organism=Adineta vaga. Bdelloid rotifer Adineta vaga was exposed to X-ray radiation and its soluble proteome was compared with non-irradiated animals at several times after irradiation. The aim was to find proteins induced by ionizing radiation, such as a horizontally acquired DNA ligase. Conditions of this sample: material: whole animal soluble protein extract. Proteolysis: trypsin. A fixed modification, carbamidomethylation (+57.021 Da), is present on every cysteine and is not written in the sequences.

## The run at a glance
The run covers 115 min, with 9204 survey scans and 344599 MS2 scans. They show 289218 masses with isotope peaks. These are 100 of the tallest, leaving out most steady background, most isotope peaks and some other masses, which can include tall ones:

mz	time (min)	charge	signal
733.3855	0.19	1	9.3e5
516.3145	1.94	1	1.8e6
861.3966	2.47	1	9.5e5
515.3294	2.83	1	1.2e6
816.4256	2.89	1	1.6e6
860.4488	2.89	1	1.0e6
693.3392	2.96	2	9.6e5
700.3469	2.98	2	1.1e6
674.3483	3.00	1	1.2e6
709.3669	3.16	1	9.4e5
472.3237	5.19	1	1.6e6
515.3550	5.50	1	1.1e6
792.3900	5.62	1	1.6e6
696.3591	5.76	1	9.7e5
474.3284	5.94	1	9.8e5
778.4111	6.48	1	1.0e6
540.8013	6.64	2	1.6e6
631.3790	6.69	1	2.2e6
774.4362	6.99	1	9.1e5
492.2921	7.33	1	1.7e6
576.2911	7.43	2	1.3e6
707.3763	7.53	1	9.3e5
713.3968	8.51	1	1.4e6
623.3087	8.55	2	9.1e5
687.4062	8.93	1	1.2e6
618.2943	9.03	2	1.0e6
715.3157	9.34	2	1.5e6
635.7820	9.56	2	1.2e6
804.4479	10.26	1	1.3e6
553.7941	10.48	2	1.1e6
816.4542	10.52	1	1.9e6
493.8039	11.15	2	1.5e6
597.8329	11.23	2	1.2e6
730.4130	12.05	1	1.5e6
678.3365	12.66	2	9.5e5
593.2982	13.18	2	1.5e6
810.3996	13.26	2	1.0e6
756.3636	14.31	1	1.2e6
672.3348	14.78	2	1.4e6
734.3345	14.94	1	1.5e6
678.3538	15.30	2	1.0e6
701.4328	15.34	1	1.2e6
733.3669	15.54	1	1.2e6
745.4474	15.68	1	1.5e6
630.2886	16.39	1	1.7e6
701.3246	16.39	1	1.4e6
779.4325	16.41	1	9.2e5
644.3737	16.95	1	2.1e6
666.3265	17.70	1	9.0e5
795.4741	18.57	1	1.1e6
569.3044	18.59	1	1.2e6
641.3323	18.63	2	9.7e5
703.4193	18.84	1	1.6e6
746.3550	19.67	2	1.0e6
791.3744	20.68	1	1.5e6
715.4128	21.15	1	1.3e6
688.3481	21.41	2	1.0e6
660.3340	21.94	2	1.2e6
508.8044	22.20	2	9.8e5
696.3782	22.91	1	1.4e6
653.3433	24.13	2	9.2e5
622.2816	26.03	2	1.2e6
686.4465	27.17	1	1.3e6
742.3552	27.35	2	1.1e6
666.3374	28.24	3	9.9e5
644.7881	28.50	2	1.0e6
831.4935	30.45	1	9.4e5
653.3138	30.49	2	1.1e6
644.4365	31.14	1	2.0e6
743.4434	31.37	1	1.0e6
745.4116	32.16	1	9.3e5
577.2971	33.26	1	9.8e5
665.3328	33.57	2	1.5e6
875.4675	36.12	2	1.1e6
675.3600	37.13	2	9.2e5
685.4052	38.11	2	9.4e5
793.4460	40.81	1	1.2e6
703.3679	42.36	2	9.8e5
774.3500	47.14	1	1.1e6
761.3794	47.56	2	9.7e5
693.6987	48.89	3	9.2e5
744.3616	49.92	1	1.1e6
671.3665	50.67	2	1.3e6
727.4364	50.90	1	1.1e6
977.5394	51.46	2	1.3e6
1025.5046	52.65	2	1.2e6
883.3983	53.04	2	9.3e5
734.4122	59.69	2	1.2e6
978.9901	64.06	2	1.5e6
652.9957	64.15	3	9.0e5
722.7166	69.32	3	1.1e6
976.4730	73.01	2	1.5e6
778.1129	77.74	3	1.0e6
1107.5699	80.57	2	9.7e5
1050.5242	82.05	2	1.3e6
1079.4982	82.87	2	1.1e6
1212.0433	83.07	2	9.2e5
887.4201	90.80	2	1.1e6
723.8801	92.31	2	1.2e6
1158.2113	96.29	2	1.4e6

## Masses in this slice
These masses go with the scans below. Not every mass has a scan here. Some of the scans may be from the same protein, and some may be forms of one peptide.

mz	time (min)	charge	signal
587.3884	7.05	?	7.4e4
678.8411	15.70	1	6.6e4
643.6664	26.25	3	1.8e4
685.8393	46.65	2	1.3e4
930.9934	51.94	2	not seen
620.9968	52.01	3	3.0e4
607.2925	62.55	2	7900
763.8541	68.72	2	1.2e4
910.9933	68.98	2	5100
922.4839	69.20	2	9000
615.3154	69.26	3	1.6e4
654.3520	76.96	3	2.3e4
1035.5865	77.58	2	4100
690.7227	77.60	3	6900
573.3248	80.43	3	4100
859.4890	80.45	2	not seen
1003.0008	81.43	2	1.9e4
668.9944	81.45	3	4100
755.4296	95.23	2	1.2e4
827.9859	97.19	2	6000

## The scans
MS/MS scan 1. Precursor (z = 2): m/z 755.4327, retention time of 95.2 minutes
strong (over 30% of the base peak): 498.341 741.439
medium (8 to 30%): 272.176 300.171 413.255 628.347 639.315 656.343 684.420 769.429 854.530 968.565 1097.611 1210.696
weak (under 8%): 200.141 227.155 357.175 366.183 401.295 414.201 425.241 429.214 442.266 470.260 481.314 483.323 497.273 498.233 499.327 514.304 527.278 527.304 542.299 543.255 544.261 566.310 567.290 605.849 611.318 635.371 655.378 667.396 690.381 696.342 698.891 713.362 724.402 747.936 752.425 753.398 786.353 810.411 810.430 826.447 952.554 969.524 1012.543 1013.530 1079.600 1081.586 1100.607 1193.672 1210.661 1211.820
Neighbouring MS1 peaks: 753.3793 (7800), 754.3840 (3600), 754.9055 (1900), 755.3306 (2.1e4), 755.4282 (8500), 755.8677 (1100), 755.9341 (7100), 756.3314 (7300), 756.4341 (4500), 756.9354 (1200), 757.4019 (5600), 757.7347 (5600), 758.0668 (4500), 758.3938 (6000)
Candidate: LWLENIGWPLLR
Estimated probability: 0.99
Fragment assignments:
mz,ion
272.176,a2
300.171,b2
357.175,int(LEN)
413.255,b3
414.201,int(ENIG)
429.214,int(WLE)
470.260,int(LENI)
481.314,y4-NH3
498.341,y4
514.304,a4
542.299,b4
543.255,int(WLEN)
605.849,y10++
628.347,a5
639.315,b5-NH3
656.343,b5
667.396,y5-NH3
684.420,y5
690.381,y11-NH3++
698.891,y11++
741.439,y6
769.429,b6
826.447,b7
854.530,y7
968.565,y8
1079.600,y9-H2O
1097.611,y9
1193.672,y10-NH3
1210.696,y10

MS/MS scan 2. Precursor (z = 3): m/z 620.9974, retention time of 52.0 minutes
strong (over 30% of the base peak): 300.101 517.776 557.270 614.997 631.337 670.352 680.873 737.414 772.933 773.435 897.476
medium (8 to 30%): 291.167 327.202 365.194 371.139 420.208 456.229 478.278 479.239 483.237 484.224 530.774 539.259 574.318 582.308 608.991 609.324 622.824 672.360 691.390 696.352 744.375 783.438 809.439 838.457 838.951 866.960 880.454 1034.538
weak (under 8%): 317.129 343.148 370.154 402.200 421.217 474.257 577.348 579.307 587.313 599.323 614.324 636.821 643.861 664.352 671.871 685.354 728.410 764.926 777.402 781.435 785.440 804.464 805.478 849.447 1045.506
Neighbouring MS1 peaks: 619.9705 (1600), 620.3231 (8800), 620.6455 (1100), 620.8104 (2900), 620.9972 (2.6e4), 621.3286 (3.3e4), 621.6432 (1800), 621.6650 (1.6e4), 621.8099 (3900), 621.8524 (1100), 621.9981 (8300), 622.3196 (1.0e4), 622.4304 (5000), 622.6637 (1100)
Candidate: QGMALVNIHNILHEGSK
Estimated probability: 0.99
Fragment assignments:
mz,ion
291.167,y3
300.101,b3-NH3
317.129,b3
327.202,int(LVN)
365.194,int(NIH)
370.154,b4-H2O
371.139,b4-NH3
402.200,y4-H2O
420.208,y4
478.278,int(IHNI)
479.239,int(NIHN)
483.237,b5-H2O
484.224,b5-NH3
517.776,y9++
530.774,b10-H2O++
539.259,y5-H2O
557.270,y5
574.318,y10++
582.308,b6-H2O
587.313,b11-H2O++
614.997,prec-H2O+++
622.824,y11-NH3++
631.337,y11++
643.861,b12-H2O++
670.352,y6
671.871,y12-H2O++
672.360,y12-NH3++
680.873,y12++
696.352,b7-H2O
728.410,y13-H2O++
737.414,y13++
772.933,y14++
773.435,y14++ iso1
777.402,b14-NH3++
783.438,y7
809.439,b8-H2O
838.457,y15++
866.960,y16++
880.454,y8-NH3
897.476,y8
1034.538,y9

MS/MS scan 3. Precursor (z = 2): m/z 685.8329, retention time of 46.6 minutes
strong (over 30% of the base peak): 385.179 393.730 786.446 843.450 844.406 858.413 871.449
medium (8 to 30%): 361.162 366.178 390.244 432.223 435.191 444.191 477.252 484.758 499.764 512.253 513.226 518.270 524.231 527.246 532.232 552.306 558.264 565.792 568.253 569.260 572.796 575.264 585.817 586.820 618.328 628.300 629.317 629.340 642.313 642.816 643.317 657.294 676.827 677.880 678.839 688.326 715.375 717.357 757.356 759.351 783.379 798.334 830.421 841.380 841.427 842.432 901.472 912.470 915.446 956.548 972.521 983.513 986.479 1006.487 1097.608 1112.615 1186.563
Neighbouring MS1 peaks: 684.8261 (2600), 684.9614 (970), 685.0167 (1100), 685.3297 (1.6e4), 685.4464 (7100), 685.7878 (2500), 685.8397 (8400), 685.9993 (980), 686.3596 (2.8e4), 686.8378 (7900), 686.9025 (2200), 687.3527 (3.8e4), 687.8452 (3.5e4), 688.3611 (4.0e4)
Candidate: RAGIDDMVFMSK at M+1
Estimated probability: 0.45
Fragment assignments:
mz,ion
512.253,y4
628.300,b6
676.827,prec-NH3++
759.351,b7
830.421,a8
841.380,b8-NH3
858.413,b8

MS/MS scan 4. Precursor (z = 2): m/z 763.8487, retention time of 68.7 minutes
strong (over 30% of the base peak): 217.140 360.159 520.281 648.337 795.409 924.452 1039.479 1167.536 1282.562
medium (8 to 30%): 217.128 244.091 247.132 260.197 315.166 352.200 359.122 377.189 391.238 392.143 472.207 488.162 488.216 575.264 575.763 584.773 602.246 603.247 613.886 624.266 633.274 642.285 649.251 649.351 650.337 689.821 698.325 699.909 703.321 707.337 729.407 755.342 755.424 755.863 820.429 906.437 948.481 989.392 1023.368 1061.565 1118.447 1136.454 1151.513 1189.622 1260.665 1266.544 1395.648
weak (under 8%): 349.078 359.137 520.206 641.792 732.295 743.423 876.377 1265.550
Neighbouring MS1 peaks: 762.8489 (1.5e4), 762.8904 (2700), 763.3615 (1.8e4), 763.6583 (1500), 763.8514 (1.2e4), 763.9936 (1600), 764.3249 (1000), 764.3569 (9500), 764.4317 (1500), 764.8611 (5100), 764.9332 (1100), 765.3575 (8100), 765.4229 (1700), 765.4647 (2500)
Candidate: MLDQDEFQEMLK
Estimated probability: 0.99
Fragment assignments:
mz,ion
217.140,a2
244.091,int(DQ)
260.197,y2
359.122,int(DQD)
360.159,b3
391.238,y3
392.143,int(DEF)
472.207,int(LDQD)
488.162,int(DQDE)
488.216,b4
520.206,int(QDEF)
520.281,y4
575.264,y9-H2O++
575.763,y9-NH3++
603.247,b5
633.274,y10-NH3++
641.792,y10++
648.337,y5
689.821,y11-NH3++
698.325,y11++
732.295,b6
755.342,prec-NH3++
795.409,y6
906.437,y7-H2O
924.452,y7
1039.479,y8
1118.447,b9-H2O
1136.454,b9
1167.536,y9
1282.562,y10
1395.648,y11

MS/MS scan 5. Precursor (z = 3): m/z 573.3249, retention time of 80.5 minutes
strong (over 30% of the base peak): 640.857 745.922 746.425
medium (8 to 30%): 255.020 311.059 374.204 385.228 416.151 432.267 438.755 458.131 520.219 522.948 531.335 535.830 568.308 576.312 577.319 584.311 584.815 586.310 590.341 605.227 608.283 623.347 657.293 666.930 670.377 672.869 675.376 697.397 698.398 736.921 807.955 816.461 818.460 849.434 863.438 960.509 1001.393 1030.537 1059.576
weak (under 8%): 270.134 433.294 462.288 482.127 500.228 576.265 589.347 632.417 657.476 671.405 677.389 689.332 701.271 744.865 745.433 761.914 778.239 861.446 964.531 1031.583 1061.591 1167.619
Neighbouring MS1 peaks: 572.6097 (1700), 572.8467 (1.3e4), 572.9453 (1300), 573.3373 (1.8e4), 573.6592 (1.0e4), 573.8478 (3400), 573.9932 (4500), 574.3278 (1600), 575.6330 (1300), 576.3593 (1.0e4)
Candidate: NIPILHDVADVVWVK
Estimated probability: 0.99
Fragment assignments:
mz,ion
432.267,y3
531.335,y4
576.312,int(PILHD)
584.311,y10++
584.815,y10++ iso1
640.857,y11++
697.397,y12++
736.921,y13-H2O++
745.433,y6
745.922,y13++
746.425,y13++ iso1
816.461,y7
1030.537,y9
1167.619,y10

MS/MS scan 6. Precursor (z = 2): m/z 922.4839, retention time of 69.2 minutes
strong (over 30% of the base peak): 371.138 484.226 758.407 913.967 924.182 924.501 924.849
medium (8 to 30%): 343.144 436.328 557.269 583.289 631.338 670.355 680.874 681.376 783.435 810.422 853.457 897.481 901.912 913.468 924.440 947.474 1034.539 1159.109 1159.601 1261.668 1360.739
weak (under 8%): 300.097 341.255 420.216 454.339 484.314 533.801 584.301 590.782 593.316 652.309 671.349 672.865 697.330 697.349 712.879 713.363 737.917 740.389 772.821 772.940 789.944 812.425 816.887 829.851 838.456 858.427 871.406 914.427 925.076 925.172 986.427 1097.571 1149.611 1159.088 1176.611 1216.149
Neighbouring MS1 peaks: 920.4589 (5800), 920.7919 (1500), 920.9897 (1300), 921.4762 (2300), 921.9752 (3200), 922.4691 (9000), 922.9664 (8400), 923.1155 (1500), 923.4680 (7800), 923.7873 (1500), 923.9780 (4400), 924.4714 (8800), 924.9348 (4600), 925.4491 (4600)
Compared with scan 2, this peptide measures about 17.02 Da lighter. Recurring here: that scan's y6, y7, y8, y9, y11++, y12++, y14++ and y15++.
Candidate: [Gln->pyro-Glu]-QGMALVNIHNILHEGSK
Estimated probability: 0.99
Fragment assignments:
mz,ion
300.097,b3
343.144,a4
371.138,b4
420.216,y4
484.226,b5
557.269,y5
583.289,b6
631.338,y11++
670.355,y6
680.874,y12++
697.330,b7
712.879,b13++
772.940,y14++
783.435,y7
810.422,b8
838.456,y15++
897.481,y8
913.468,prec-H2O++
913.967,prec-NH3++
947.474,b9
1034.539,y9
1261.668,y11
1360.739,y12

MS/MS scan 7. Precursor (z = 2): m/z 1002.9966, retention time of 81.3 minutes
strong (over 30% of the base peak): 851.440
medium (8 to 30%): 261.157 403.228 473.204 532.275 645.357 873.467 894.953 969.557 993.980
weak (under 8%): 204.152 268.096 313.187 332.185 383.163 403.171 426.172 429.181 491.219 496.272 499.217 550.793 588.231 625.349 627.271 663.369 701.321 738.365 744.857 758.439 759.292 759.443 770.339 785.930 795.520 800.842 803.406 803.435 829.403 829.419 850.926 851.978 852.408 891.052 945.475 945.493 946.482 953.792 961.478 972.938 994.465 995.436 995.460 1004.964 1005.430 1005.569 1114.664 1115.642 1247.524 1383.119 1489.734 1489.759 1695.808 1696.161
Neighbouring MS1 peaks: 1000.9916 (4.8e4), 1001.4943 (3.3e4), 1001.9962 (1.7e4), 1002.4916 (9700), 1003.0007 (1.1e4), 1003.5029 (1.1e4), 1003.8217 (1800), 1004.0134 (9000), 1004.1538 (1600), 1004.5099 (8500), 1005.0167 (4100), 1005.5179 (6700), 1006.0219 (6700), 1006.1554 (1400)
Candidate: DTSPPYDDLKDIIEAAGGK
Estimated probability: 0.99
Fragment assignments:
mz,ion
261.157,y3
383.163,b4-H2O
403.228,y5
473.204,int(PPYD)
532.275,y6
588.231,int(PPYDD)
645.357,y7
758.439,y8
851.440,y16++
873.467,y9
894.953,y17++
945.475,y18++
993.980,prec-H2O++
994.465,prec-NH3++
1114.664,y11
1247.524,b11
1489.759,y14-H2O

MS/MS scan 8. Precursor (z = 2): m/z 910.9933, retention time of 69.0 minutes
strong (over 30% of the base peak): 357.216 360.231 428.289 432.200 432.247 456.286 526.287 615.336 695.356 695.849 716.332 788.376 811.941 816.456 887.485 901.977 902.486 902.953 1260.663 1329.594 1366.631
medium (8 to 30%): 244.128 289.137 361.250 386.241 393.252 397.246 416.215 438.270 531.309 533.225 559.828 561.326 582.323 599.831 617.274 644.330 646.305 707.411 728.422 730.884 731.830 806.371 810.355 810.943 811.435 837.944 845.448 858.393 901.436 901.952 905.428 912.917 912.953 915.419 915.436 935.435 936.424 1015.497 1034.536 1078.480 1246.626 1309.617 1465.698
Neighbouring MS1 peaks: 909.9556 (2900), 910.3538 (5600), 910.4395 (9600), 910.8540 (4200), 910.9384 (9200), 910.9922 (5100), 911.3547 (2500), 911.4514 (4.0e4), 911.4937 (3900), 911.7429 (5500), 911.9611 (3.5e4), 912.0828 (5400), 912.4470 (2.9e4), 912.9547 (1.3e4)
Candidate: TVTLEAINRFDEAITK
Estimated probability: 0.80
Other possibilities: TVTLEAINRFDEALTK 0.10
I/L variants: identical fragment masses.
Fragment assignments, assuming the first:
mz,ion
361.250,y3
397.246,b4-H2O
526.287,b5-H2O
531.309,int(INRF)
561.326,y5
615.336,b6
695.356,b12++
728.422,b7
730.884,b13++
810.943,y14++
837.944,b15++
902.486,prec-NH3++
1260.663,b11
Likely co-fragmented peptide: VFLMGEEVAQYDGAYK [z=2] - b3 360.231, y6 716.332, y8 915.419, y12 1329.594

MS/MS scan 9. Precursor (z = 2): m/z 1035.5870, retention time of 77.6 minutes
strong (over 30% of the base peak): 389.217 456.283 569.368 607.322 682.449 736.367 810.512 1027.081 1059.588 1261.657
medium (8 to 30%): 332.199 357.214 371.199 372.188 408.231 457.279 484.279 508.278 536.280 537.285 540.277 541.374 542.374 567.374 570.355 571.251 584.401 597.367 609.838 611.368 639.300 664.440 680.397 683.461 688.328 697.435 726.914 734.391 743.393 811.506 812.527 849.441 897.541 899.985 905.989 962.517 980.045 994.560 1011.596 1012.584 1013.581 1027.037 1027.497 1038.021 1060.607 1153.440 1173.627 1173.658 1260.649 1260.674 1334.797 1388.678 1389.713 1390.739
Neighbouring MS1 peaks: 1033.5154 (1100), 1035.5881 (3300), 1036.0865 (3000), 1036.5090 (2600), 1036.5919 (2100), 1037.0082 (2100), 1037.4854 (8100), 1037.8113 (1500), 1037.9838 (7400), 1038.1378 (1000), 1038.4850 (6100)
Candidate: IKDVILQSNPLLEAFGNAK
Estimated probability: 0.99
Fragment assignments:
mz,ion
332.199,y3
357.214,b3
372.188,y4-NH3
389.217,y4
456.283,b4
536.280,y5
541.374,a5
569.368,b5
607.322,y6
611.368,b11++
664.440,b6-H2O
682.449,b6
736.367,y7
810.512,b7
849.441,y8
897.541,b8
905.989,y17-H2O++
962.517,y9
994.560,b9-NH3
1011.596,b9
1027.081,prec-NH3++
1059.588,y10
1173.627,y11
1260.649,y12
1334.797,b12

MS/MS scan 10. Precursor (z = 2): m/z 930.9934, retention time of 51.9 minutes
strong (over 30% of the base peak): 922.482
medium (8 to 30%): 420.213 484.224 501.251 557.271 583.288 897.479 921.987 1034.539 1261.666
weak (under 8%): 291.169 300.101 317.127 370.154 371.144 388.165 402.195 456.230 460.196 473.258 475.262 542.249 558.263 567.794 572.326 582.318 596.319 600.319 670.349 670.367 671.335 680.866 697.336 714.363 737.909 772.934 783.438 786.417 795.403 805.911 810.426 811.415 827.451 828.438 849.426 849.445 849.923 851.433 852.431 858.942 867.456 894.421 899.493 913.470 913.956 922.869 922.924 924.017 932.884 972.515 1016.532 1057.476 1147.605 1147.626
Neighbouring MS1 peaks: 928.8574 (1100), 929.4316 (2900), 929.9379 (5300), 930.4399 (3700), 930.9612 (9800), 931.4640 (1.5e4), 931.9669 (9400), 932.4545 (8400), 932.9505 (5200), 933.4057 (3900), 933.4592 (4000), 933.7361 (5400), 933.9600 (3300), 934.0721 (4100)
The same neutral mass as scan 2, in a different charge state and at about the same time. Shared peaks include scan 2's y4, y5, y6, y7, y8, y9, y12++ and y14++.
Candidate: QGMALVNIHNILHEGSK
Estimated probability: 0.99
Fragment assignments:
mz,ion
291.169,y3
300.101,b3-NH3
317.127,b3
370.154,b4-H2O
371.144,b4-NH3
388.165,b4
402.195,y4-H2O
420.213,y4
473.258,a5
484.224,b5-NH3
501.251,b5
557.271,y5
572.326,a6
582.318,b6-H2O
583.288,b6-NH3
596.319,b11++
600.319,b6
670.349,y6
680.866,y12++
697.336,b7-NH3
714.363,b7
772.934,y14++
783.438,y7
805.911,b15-NH3++
810.426,b8-NH3
827.451,b8
849.426,b16-NH3++
849.923,b16-NH3++ iso1
897.479,y8
921.987,prec-H2O++
922.482,prec-NH3++
1016.532,y9-H2O
1034.539,y9
1147.626,y10
1261.666,y11

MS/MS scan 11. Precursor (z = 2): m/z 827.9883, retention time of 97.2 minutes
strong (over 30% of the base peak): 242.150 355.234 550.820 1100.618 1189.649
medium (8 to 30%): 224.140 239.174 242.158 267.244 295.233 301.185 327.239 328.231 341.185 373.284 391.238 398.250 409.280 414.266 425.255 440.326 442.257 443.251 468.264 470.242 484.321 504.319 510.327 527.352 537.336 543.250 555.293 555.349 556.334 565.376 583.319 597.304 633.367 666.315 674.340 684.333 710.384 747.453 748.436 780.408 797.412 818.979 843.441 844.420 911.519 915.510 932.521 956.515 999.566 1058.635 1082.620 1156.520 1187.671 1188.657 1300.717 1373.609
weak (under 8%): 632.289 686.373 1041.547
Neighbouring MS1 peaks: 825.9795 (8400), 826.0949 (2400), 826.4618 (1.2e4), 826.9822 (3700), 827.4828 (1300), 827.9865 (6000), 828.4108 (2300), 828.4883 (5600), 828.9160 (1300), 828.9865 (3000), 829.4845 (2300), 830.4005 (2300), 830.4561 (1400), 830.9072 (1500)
Candidate: GALILSPAWIEIMIK
Estimated probability: 0.99
Fragment assignments:
mz,ion
224.140,b3-H2O
242.150,b3
327.239,a4
355.234,b4
391.238,y3
468.264,int(PAWI)
504.319,y4
527.352,a6
537.336,b6-H2O
550.820,y9++
555.349,b6
597.304,int(PAWIE)
633.367,y5
710.384,int(PAWIEI)
818.979,prec-H2O++
915.510,y7-NH3
932.521,y7
1082.620,y9-H2O
1100.618,y9
1187.671,y10
1300.717,y11

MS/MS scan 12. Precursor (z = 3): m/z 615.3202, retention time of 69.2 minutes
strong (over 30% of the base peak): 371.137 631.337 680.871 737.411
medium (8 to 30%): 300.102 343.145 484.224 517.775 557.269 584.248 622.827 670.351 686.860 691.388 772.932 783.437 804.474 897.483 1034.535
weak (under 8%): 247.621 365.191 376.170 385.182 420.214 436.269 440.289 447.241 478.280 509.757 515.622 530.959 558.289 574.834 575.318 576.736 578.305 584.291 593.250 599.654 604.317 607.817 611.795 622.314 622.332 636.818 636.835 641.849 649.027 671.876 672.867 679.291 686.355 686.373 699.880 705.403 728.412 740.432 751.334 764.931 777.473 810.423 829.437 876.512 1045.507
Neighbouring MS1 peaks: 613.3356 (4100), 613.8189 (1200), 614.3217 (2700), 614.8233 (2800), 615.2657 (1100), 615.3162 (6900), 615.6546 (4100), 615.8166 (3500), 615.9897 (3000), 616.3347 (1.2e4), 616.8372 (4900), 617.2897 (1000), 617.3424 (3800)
Same neutral mass as scan 6, in a different charge state and at about the same time. Shared peaks include that scan's y5, y6, y7, y8, y9, y11++, y12++ and y14++.
Candidate: [Gln->pyro-Glu]-QGMALVNIHNILHEGSK
Estimated probability: 0.99
Fragment assignments:
mz,ion
300.102,b3
343.145,a4
365.191,int(NIH)
371.137,b4
420.214,y4
440.289,int(LVNI)
478.280,int(IHNI)
484.224,b5
515.622,y14+++
517.775,y9++
557.269,y5
622.332,y11-H2O++
622.827,y11-NH3++
631.337,y11++
670.351,y6
671.876,y12-H2O++
680.871,y12++
728.412,y13-H2O++
737.411,y13++
772.932,y14++
783.437,y7
810.423,b8
829.437,y15-H2O++
897.483,y8
1034.535,y9

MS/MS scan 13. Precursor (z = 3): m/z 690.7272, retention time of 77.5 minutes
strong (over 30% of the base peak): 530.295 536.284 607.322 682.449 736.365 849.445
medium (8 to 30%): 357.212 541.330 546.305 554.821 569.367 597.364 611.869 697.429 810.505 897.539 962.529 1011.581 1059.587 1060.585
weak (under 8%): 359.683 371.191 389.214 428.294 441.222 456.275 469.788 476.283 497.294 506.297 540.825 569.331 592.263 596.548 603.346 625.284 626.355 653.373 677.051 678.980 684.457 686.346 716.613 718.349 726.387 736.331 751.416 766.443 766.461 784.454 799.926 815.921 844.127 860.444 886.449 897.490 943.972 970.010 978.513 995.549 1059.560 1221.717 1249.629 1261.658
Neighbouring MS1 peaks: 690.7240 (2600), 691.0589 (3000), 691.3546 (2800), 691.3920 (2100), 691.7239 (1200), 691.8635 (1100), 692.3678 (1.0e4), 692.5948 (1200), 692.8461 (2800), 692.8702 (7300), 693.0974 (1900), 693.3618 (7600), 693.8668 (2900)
The same neutral mass as scan 9, in a different charge state and at about the same time. Shared peaks include that scan's b9, y4, y5, y6, y7, y8, y9 and y10.
Candidate: IKDVILQSNPLLEAFGNAK
Estimated probability: 0.99
Fragment assignments:
mz,ion
357.212,b3
359.683,y7-H2O++
389.214,y4
456.275,b4
497.294,b9-H2O++
506.297,b9++
530.295,y10++
536.284,y5
546.305,b10-NH3++
554.821,b10++
569.367,b5
607.322,y6
682.449,b6
686.346,y13-NH3++
718.349,y7-H2O
736.365,y7
810.505,b7
849.445,y8
897.539,b8
962.529,y9
1011.581,b9
1059.587,y10
1060.585,y10 iso1
1221.717,b11

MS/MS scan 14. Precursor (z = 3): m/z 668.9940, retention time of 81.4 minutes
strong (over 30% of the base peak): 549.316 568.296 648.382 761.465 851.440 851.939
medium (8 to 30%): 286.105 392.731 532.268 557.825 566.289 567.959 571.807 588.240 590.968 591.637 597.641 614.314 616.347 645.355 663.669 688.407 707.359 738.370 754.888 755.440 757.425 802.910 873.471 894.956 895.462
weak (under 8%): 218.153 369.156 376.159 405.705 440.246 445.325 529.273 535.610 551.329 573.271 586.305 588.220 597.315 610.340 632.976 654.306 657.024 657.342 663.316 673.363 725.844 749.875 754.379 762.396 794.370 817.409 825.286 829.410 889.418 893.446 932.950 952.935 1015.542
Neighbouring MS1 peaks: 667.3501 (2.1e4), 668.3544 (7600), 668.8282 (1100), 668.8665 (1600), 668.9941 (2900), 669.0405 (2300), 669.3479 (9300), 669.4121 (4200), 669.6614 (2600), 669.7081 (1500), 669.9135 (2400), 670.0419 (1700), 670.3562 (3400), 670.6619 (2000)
Same neutral mass as scan 7, at another charge and at about the same time. Shared peaks include scan 7's y6, y7, y9, y16++ and y17++.
Candidate: DTSPPYDDLKDIIEAAGGK
Estimated probability: 0.90
Fragment assignments:
mz,ion
286.105,b3-H2O
532.268,y6
549.316,y11-NH3++
557.825,y11++
567.959,y16+++
568.296,y16+++ iso1
645.355,y7
663.316,prec-NH3+++
754.379,y14++
802.910,y15++
851.440,y16++
851.939,y16++ iso1
873.471,y9
894.956,y17++
895.462,y17++ iso1

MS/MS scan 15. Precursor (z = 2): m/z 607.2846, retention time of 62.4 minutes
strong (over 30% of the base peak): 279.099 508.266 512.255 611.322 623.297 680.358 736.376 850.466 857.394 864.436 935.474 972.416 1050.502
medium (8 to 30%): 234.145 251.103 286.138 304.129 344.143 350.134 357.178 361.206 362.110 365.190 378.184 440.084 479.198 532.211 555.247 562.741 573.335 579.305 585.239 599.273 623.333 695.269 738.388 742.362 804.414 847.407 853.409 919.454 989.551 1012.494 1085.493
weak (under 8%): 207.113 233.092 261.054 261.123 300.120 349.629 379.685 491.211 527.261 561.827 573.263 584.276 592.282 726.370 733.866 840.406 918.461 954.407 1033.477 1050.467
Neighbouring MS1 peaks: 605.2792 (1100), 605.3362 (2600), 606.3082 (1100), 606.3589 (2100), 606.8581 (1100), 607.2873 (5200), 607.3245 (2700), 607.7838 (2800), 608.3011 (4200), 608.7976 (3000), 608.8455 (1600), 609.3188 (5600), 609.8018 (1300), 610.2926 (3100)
Candidate: AGIDDMVFMSK
Estimated probability: 0.99
Fragment assignments:
mz,ion
234.145,y2
286.138,int(GID)
344.143,int(IDD)
357.178,b4
365.190,y3
378.184,int(MVF)
512.255,y4
585.239,b6-H2O
611.322,y5
742.362,y6
857.394,y7
954.407,y8-H2O
972.416,y8
1085.493,y9

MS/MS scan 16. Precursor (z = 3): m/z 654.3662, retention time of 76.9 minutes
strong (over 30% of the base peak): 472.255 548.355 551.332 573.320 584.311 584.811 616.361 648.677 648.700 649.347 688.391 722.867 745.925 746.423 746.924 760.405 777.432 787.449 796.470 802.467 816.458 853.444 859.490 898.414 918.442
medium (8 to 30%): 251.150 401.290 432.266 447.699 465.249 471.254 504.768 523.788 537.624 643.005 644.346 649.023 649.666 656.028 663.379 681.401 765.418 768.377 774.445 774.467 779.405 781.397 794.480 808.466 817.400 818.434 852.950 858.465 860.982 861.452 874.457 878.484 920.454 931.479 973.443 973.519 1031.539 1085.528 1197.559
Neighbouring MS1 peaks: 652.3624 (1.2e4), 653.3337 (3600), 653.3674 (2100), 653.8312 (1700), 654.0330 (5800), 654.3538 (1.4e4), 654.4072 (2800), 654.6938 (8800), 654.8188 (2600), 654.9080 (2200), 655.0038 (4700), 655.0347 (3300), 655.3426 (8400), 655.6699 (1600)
Against scan 5, the neutral mass is about 243.12 Da heavier. The peaks in common include that scan's y3, y7, y10++ and y13++.
Candidate: DKNIPILHDVADVVWVK
Estimated probability: 0.99
Fragment assignments:
mz,ion
432.266,y3
465.249,int(LHDV)
471.254,b4
523.788,b9++
573.320,b10++
584.311,y10++
584.811,y10++ iso1
648.700,prec-NH3+++
663.379,b6-H2O
681.401,b6
688.391,y12-H2O++
745.925,y13++
746.423,y13++ iso1
746.924,y13++ iso2
765.418,b14++
794.480,b7
802.467,y14++
816.458,y7
858.465,b15++
859.490,y15++

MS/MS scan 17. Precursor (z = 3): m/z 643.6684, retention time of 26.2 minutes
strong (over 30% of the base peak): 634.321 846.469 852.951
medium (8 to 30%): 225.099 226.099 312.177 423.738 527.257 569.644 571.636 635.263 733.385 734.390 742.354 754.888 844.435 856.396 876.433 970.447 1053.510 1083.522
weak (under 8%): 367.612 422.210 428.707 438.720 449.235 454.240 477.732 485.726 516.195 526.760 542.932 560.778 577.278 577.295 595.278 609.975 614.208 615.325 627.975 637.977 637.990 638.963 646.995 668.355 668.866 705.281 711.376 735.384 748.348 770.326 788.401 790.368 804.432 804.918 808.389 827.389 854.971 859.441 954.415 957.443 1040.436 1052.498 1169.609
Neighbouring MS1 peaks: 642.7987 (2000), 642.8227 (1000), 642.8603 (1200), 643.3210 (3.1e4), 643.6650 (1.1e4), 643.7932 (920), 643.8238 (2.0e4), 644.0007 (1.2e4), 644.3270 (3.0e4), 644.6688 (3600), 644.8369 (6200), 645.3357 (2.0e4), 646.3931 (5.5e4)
Candidate: THPVASM[Oxidation]NNILVGQHHR at M+2
Estimated probability: 0.45
Other possibilities: TH[Oxidation]PVASMNNILVGQHHR at M+2 0.20; THP[Oxidation]VASMNNILVGQHHR at M+2 0.20
These differ only in where the modification sits.
Fragment assignments, assuming the first:
mz,ion
312.177,y2
423.738,y7++
449.235,y3
577.295,y4
634.321,y5
733.385,y6
734.390,y6 iso1
846.469,y7

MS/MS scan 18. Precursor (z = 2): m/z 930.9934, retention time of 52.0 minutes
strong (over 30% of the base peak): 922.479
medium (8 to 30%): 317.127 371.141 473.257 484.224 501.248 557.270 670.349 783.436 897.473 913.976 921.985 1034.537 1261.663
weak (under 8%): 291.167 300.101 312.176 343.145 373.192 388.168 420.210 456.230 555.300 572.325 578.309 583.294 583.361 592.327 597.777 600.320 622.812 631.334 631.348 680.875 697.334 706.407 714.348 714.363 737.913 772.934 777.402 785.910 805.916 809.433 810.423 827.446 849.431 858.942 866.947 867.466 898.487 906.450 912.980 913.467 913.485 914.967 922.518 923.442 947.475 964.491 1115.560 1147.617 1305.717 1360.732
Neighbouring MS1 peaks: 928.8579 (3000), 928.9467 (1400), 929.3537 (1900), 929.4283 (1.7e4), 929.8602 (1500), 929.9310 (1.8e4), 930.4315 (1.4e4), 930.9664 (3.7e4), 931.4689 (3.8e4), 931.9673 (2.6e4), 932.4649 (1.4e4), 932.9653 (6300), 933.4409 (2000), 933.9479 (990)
Same precursor as scan 10 and at about the same time. Recurring here: that scan's y6, y7, y8, y9, y10, y11, y12++ and y14++.
Candidate: QGMALVNIHNILHEGSK
Estimated probability: 0.99
Fragment assignments:
mz,ion
291.167,y3
300.101,b3-NH3
317.127,b3
371.141,b4-NH3
373.192,int(GMAL)
388.168,b4
420.210,y4
473.257,a5
484.224,b5-NH3
501.248,b5
557.270,y5
572.325,a6
583.294,b6-NH3
600.320,b6
622.812,y11-NH3++
631.334,y11++
670.349,y6
680.875,y12++
697.334,b7-NH3
714.363,b7
772.934,y14++
777.402,b14-NH3++
783.436,y7
785.910,b14++
805.916,b15-NH3++
809.433,b8-H2O
810.423,b8-NH3
827.446,b8
849.431,b16-NH3++
866.947,y16++
897.473,y8
921.985,prec-H2O++
922.479,prec-NH3++
947.475,b9-NH3
964.491,b9
1034.537,y9
1147.617,y10
1261.663,y11
1360.732,y12

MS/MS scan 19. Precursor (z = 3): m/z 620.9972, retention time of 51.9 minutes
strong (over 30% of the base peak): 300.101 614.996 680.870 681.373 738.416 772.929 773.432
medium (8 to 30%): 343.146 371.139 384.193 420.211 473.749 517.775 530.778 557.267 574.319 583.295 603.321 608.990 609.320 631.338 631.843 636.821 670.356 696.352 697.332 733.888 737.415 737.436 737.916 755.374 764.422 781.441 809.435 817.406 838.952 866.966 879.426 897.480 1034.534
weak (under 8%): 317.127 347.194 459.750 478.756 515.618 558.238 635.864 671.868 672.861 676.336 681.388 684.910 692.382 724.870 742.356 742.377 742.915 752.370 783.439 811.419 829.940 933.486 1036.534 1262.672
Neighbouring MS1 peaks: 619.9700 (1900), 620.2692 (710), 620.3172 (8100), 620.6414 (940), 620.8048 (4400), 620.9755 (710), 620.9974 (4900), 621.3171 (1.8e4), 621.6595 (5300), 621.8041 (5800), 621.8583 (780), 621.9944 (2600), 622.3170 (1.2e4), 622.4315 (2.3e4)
The same precursor as scan 2 and at about the same time. Shared peaks include that scan's y9, y9++, y10++, y11++, y12++, y13++, y14++ and y16++.
Candidate: QGMALVNIHNILHEGSK
Estimated probability: 0.99
Fragment assignments:
mz,ion
300.101,b3-NH3
317.127,b3
371.139,b4-NH3
420.211,y4
473.749,b9-H2O++
517.775,y9++
530.778,b10-H2O++
557.267,y5
574.319,y10++
583.295,b6-NH3
614.996,prec-H2O+++
631.338,y11++
631.843,y11++ iso1
670.356,y6
671.868,y12-H2O++
680.870,y12++
681.373,y12++ iso1
696.352,b7-H2O
697.332,b7-NH3
737.415,y13++
737.916,y13++ iso1
738.416,y13++ iso2
764.422,y14-NH3++
772.929,y14++
773.432,y14++ iso1
783.439,y7
809.435,b8-H2O
829.940,y15-NH3++
866.966,y16++
897.480,y8
1034.534,y9

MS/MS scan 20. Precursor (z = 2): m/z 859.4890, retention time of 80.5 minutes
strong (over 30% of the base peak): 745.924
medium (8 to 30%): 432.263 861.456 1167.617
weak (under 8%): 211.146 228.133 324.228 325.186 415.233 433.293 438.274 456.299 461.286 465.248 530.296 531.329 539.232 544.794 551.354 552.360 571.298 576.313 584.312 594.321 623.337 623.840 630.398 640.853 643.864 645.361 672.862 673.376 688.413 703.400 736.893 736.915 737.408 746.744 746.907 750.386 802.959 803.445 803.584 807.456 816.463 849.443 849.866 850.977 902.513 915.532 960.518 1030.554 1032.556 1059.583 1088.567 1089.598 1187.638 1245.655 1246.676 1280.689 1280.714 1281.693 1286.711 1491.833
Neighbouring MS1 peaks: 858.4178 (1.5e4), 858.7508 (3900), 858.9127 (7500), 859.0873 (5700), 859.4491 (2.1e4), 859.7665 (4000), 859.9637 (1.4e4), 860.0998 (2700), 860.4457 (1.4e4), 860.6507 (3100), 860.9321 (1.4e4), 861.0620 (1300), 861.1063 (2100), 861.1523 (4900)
Same neutral mass as scan 5, at another charge and at about the same time. Recurring here: scan 5's y3, y4, y7, y9, y10, y10++, y11++ and y13++.
Candidate: NIPILHDVADVVWVK
Estimated probability: 0.99
Fragment assignments:
mz,ion
211.146,int(IP)
228.133,b2
324.228,int(IPI)
325.186,b3
415.233,y3-NH3
432.263,y3
438.274,b4
461.286,int(PILH)
465.248,int(LHDV)
531.329,y4
544.794,b10++
551.354,b5
576.313,int(PILHD)
584.312,y10++
594.321,b11++
630.398,y5
640.853,y11++
643.864,b12++
688.413,b6
736.893,b13++
736.915,y13-H2O++
737.408,y13-NH3++
745.924,y13++
803.445,b7
816.463,y7
850.977,prec-NH3++
902.513,b8
915.532,y8
1030.554,y9
1088.567,b10
1167.617,y10
1187.638,b11
1280.689,y11
1281.693,y11 iso1
1286.711,b12

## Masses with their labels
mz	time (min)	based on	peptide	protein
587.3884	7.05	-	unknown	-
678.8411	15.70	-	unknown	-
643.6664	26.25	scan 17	THPVASM[Oxidation]NNILVGQHHR at M+2 (site uncertain)	PWWP domain-containing protein (A0A814FEP0)
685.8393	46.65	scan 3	RAGIDDMVFMSK at M+1 (only a guess)	Uncharacterized protein (A0A815D7S6), if the peptide is right
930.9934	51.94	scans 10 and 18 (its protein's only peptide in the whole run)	QGMALVNIHNILHEGSK	Fe2OG dioxygenase domain-containing protein (A0A818ZW61) (rests on one peptide)
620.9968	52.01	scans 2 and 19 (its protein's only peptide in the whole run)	QGMALVNIHNILHEGSK	Fe2OG dioxygenase domain-containing protein (A0A818ZW61) (rests on one peptide)
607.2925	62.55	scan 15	AGIDDMVFMSK	Uncharacterized protein (A0A815D7S6)
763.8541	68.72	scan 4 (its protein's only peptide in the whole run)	MLDQDEFQEMLK	Uncharacterized protein (A0A814BUP8) (rests on one peptide)
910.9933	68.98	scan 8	TVTLEAINRFDEAITK (I or L uncertain)	Glycoside hydrolase family 65 central catalytic domain-containing protein (A0A815SEG8)
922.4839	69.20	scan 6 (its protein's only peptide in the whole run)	[Gln->pyro-Glu]-QGMALVNIHNILHEGSK	Fe2OG dioxygenase domain-containing protein (A0A818ZW61) (rests on one peptide)
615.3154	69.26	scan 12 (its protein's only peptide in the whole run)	[Gln->pyro-Glu]-QGMALVNIHNILHEGSK	Fe2OG dioxygenase domain-containing protein (A0A818ZW61) (rests on one peptide)
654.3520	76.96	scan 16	DKNIPILHDVADVVWVK	PWWP domain-containing protein (A0A814FEP0)
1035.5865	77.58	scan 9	IKDVILQSNPLLEAFGNAK	Uncharacterized protein (A0A815D7S6)
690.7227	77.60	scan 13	IKDVILQSNPLLEAFGNAK	Uncharacterized protein (A0A815D7S6)
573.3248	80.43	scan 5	NIPILHDVADVVWVK	PWWP domain-containing protein (A0A814FEP0)
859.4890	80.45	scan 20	NIPILHDVADVVWVK	PWWP domain-containing protein (A0A814FEP0)
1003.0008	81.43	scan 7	DTSPPYDDLKDIIEAAGGK	Mediator of DNA damage checkpoint protein 1 (A0A814XL53)
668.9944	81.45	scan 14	DTSPPYDDLKDIIEAAGGK	Mediator of DNA damage checkpoint protein 1 (A0A814XL53)
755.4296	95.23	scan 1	LWLENIGWPLLR	Glycoside hydrolase family 65 central catalytic domain-containing protein (A0A815SEG8)
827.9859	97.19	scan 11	GALILSPAWIEIMIK	Mediator of DNA damage checkpoint protein 1 (A0A814XL53)

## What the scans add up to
- Scans 1 and 8: 2 peptides of Glycoside hydrolase family 65 central catalytic domain-containing protein (JYZ213_LOCUS42931, A0A815SEG8, Adineta steineri). These scans cover residues 2-17 and 207-218 of its 530 residues.
- Scans 5, 16, 17 and 20: 3 peptides of PWWP domain-containing protein (BJG266_LOCUS14797, A0A814FEP0, Adineta steineri). These scans cover residues 99-115 and 431-447 of its 658 residues.
- Scans 7, 11 and 14: 2 peptides of Mediator of DNA damage checkpoint protein 1 (JYZ213_LOCUS27804, A0A814XL53, Adineta steineri). These scans cover residues 831-845 and 893-911 of its 1863 residues.
- Scans 9, 13 and 15: 2 peptides of Uncharacterized protein (BJG266_LOCUS29661, A0A815D7S6, Adineta steineri). These scans cover residues 16-26 and 139-157 of its 1050 residues. Scan 3 may belong here too.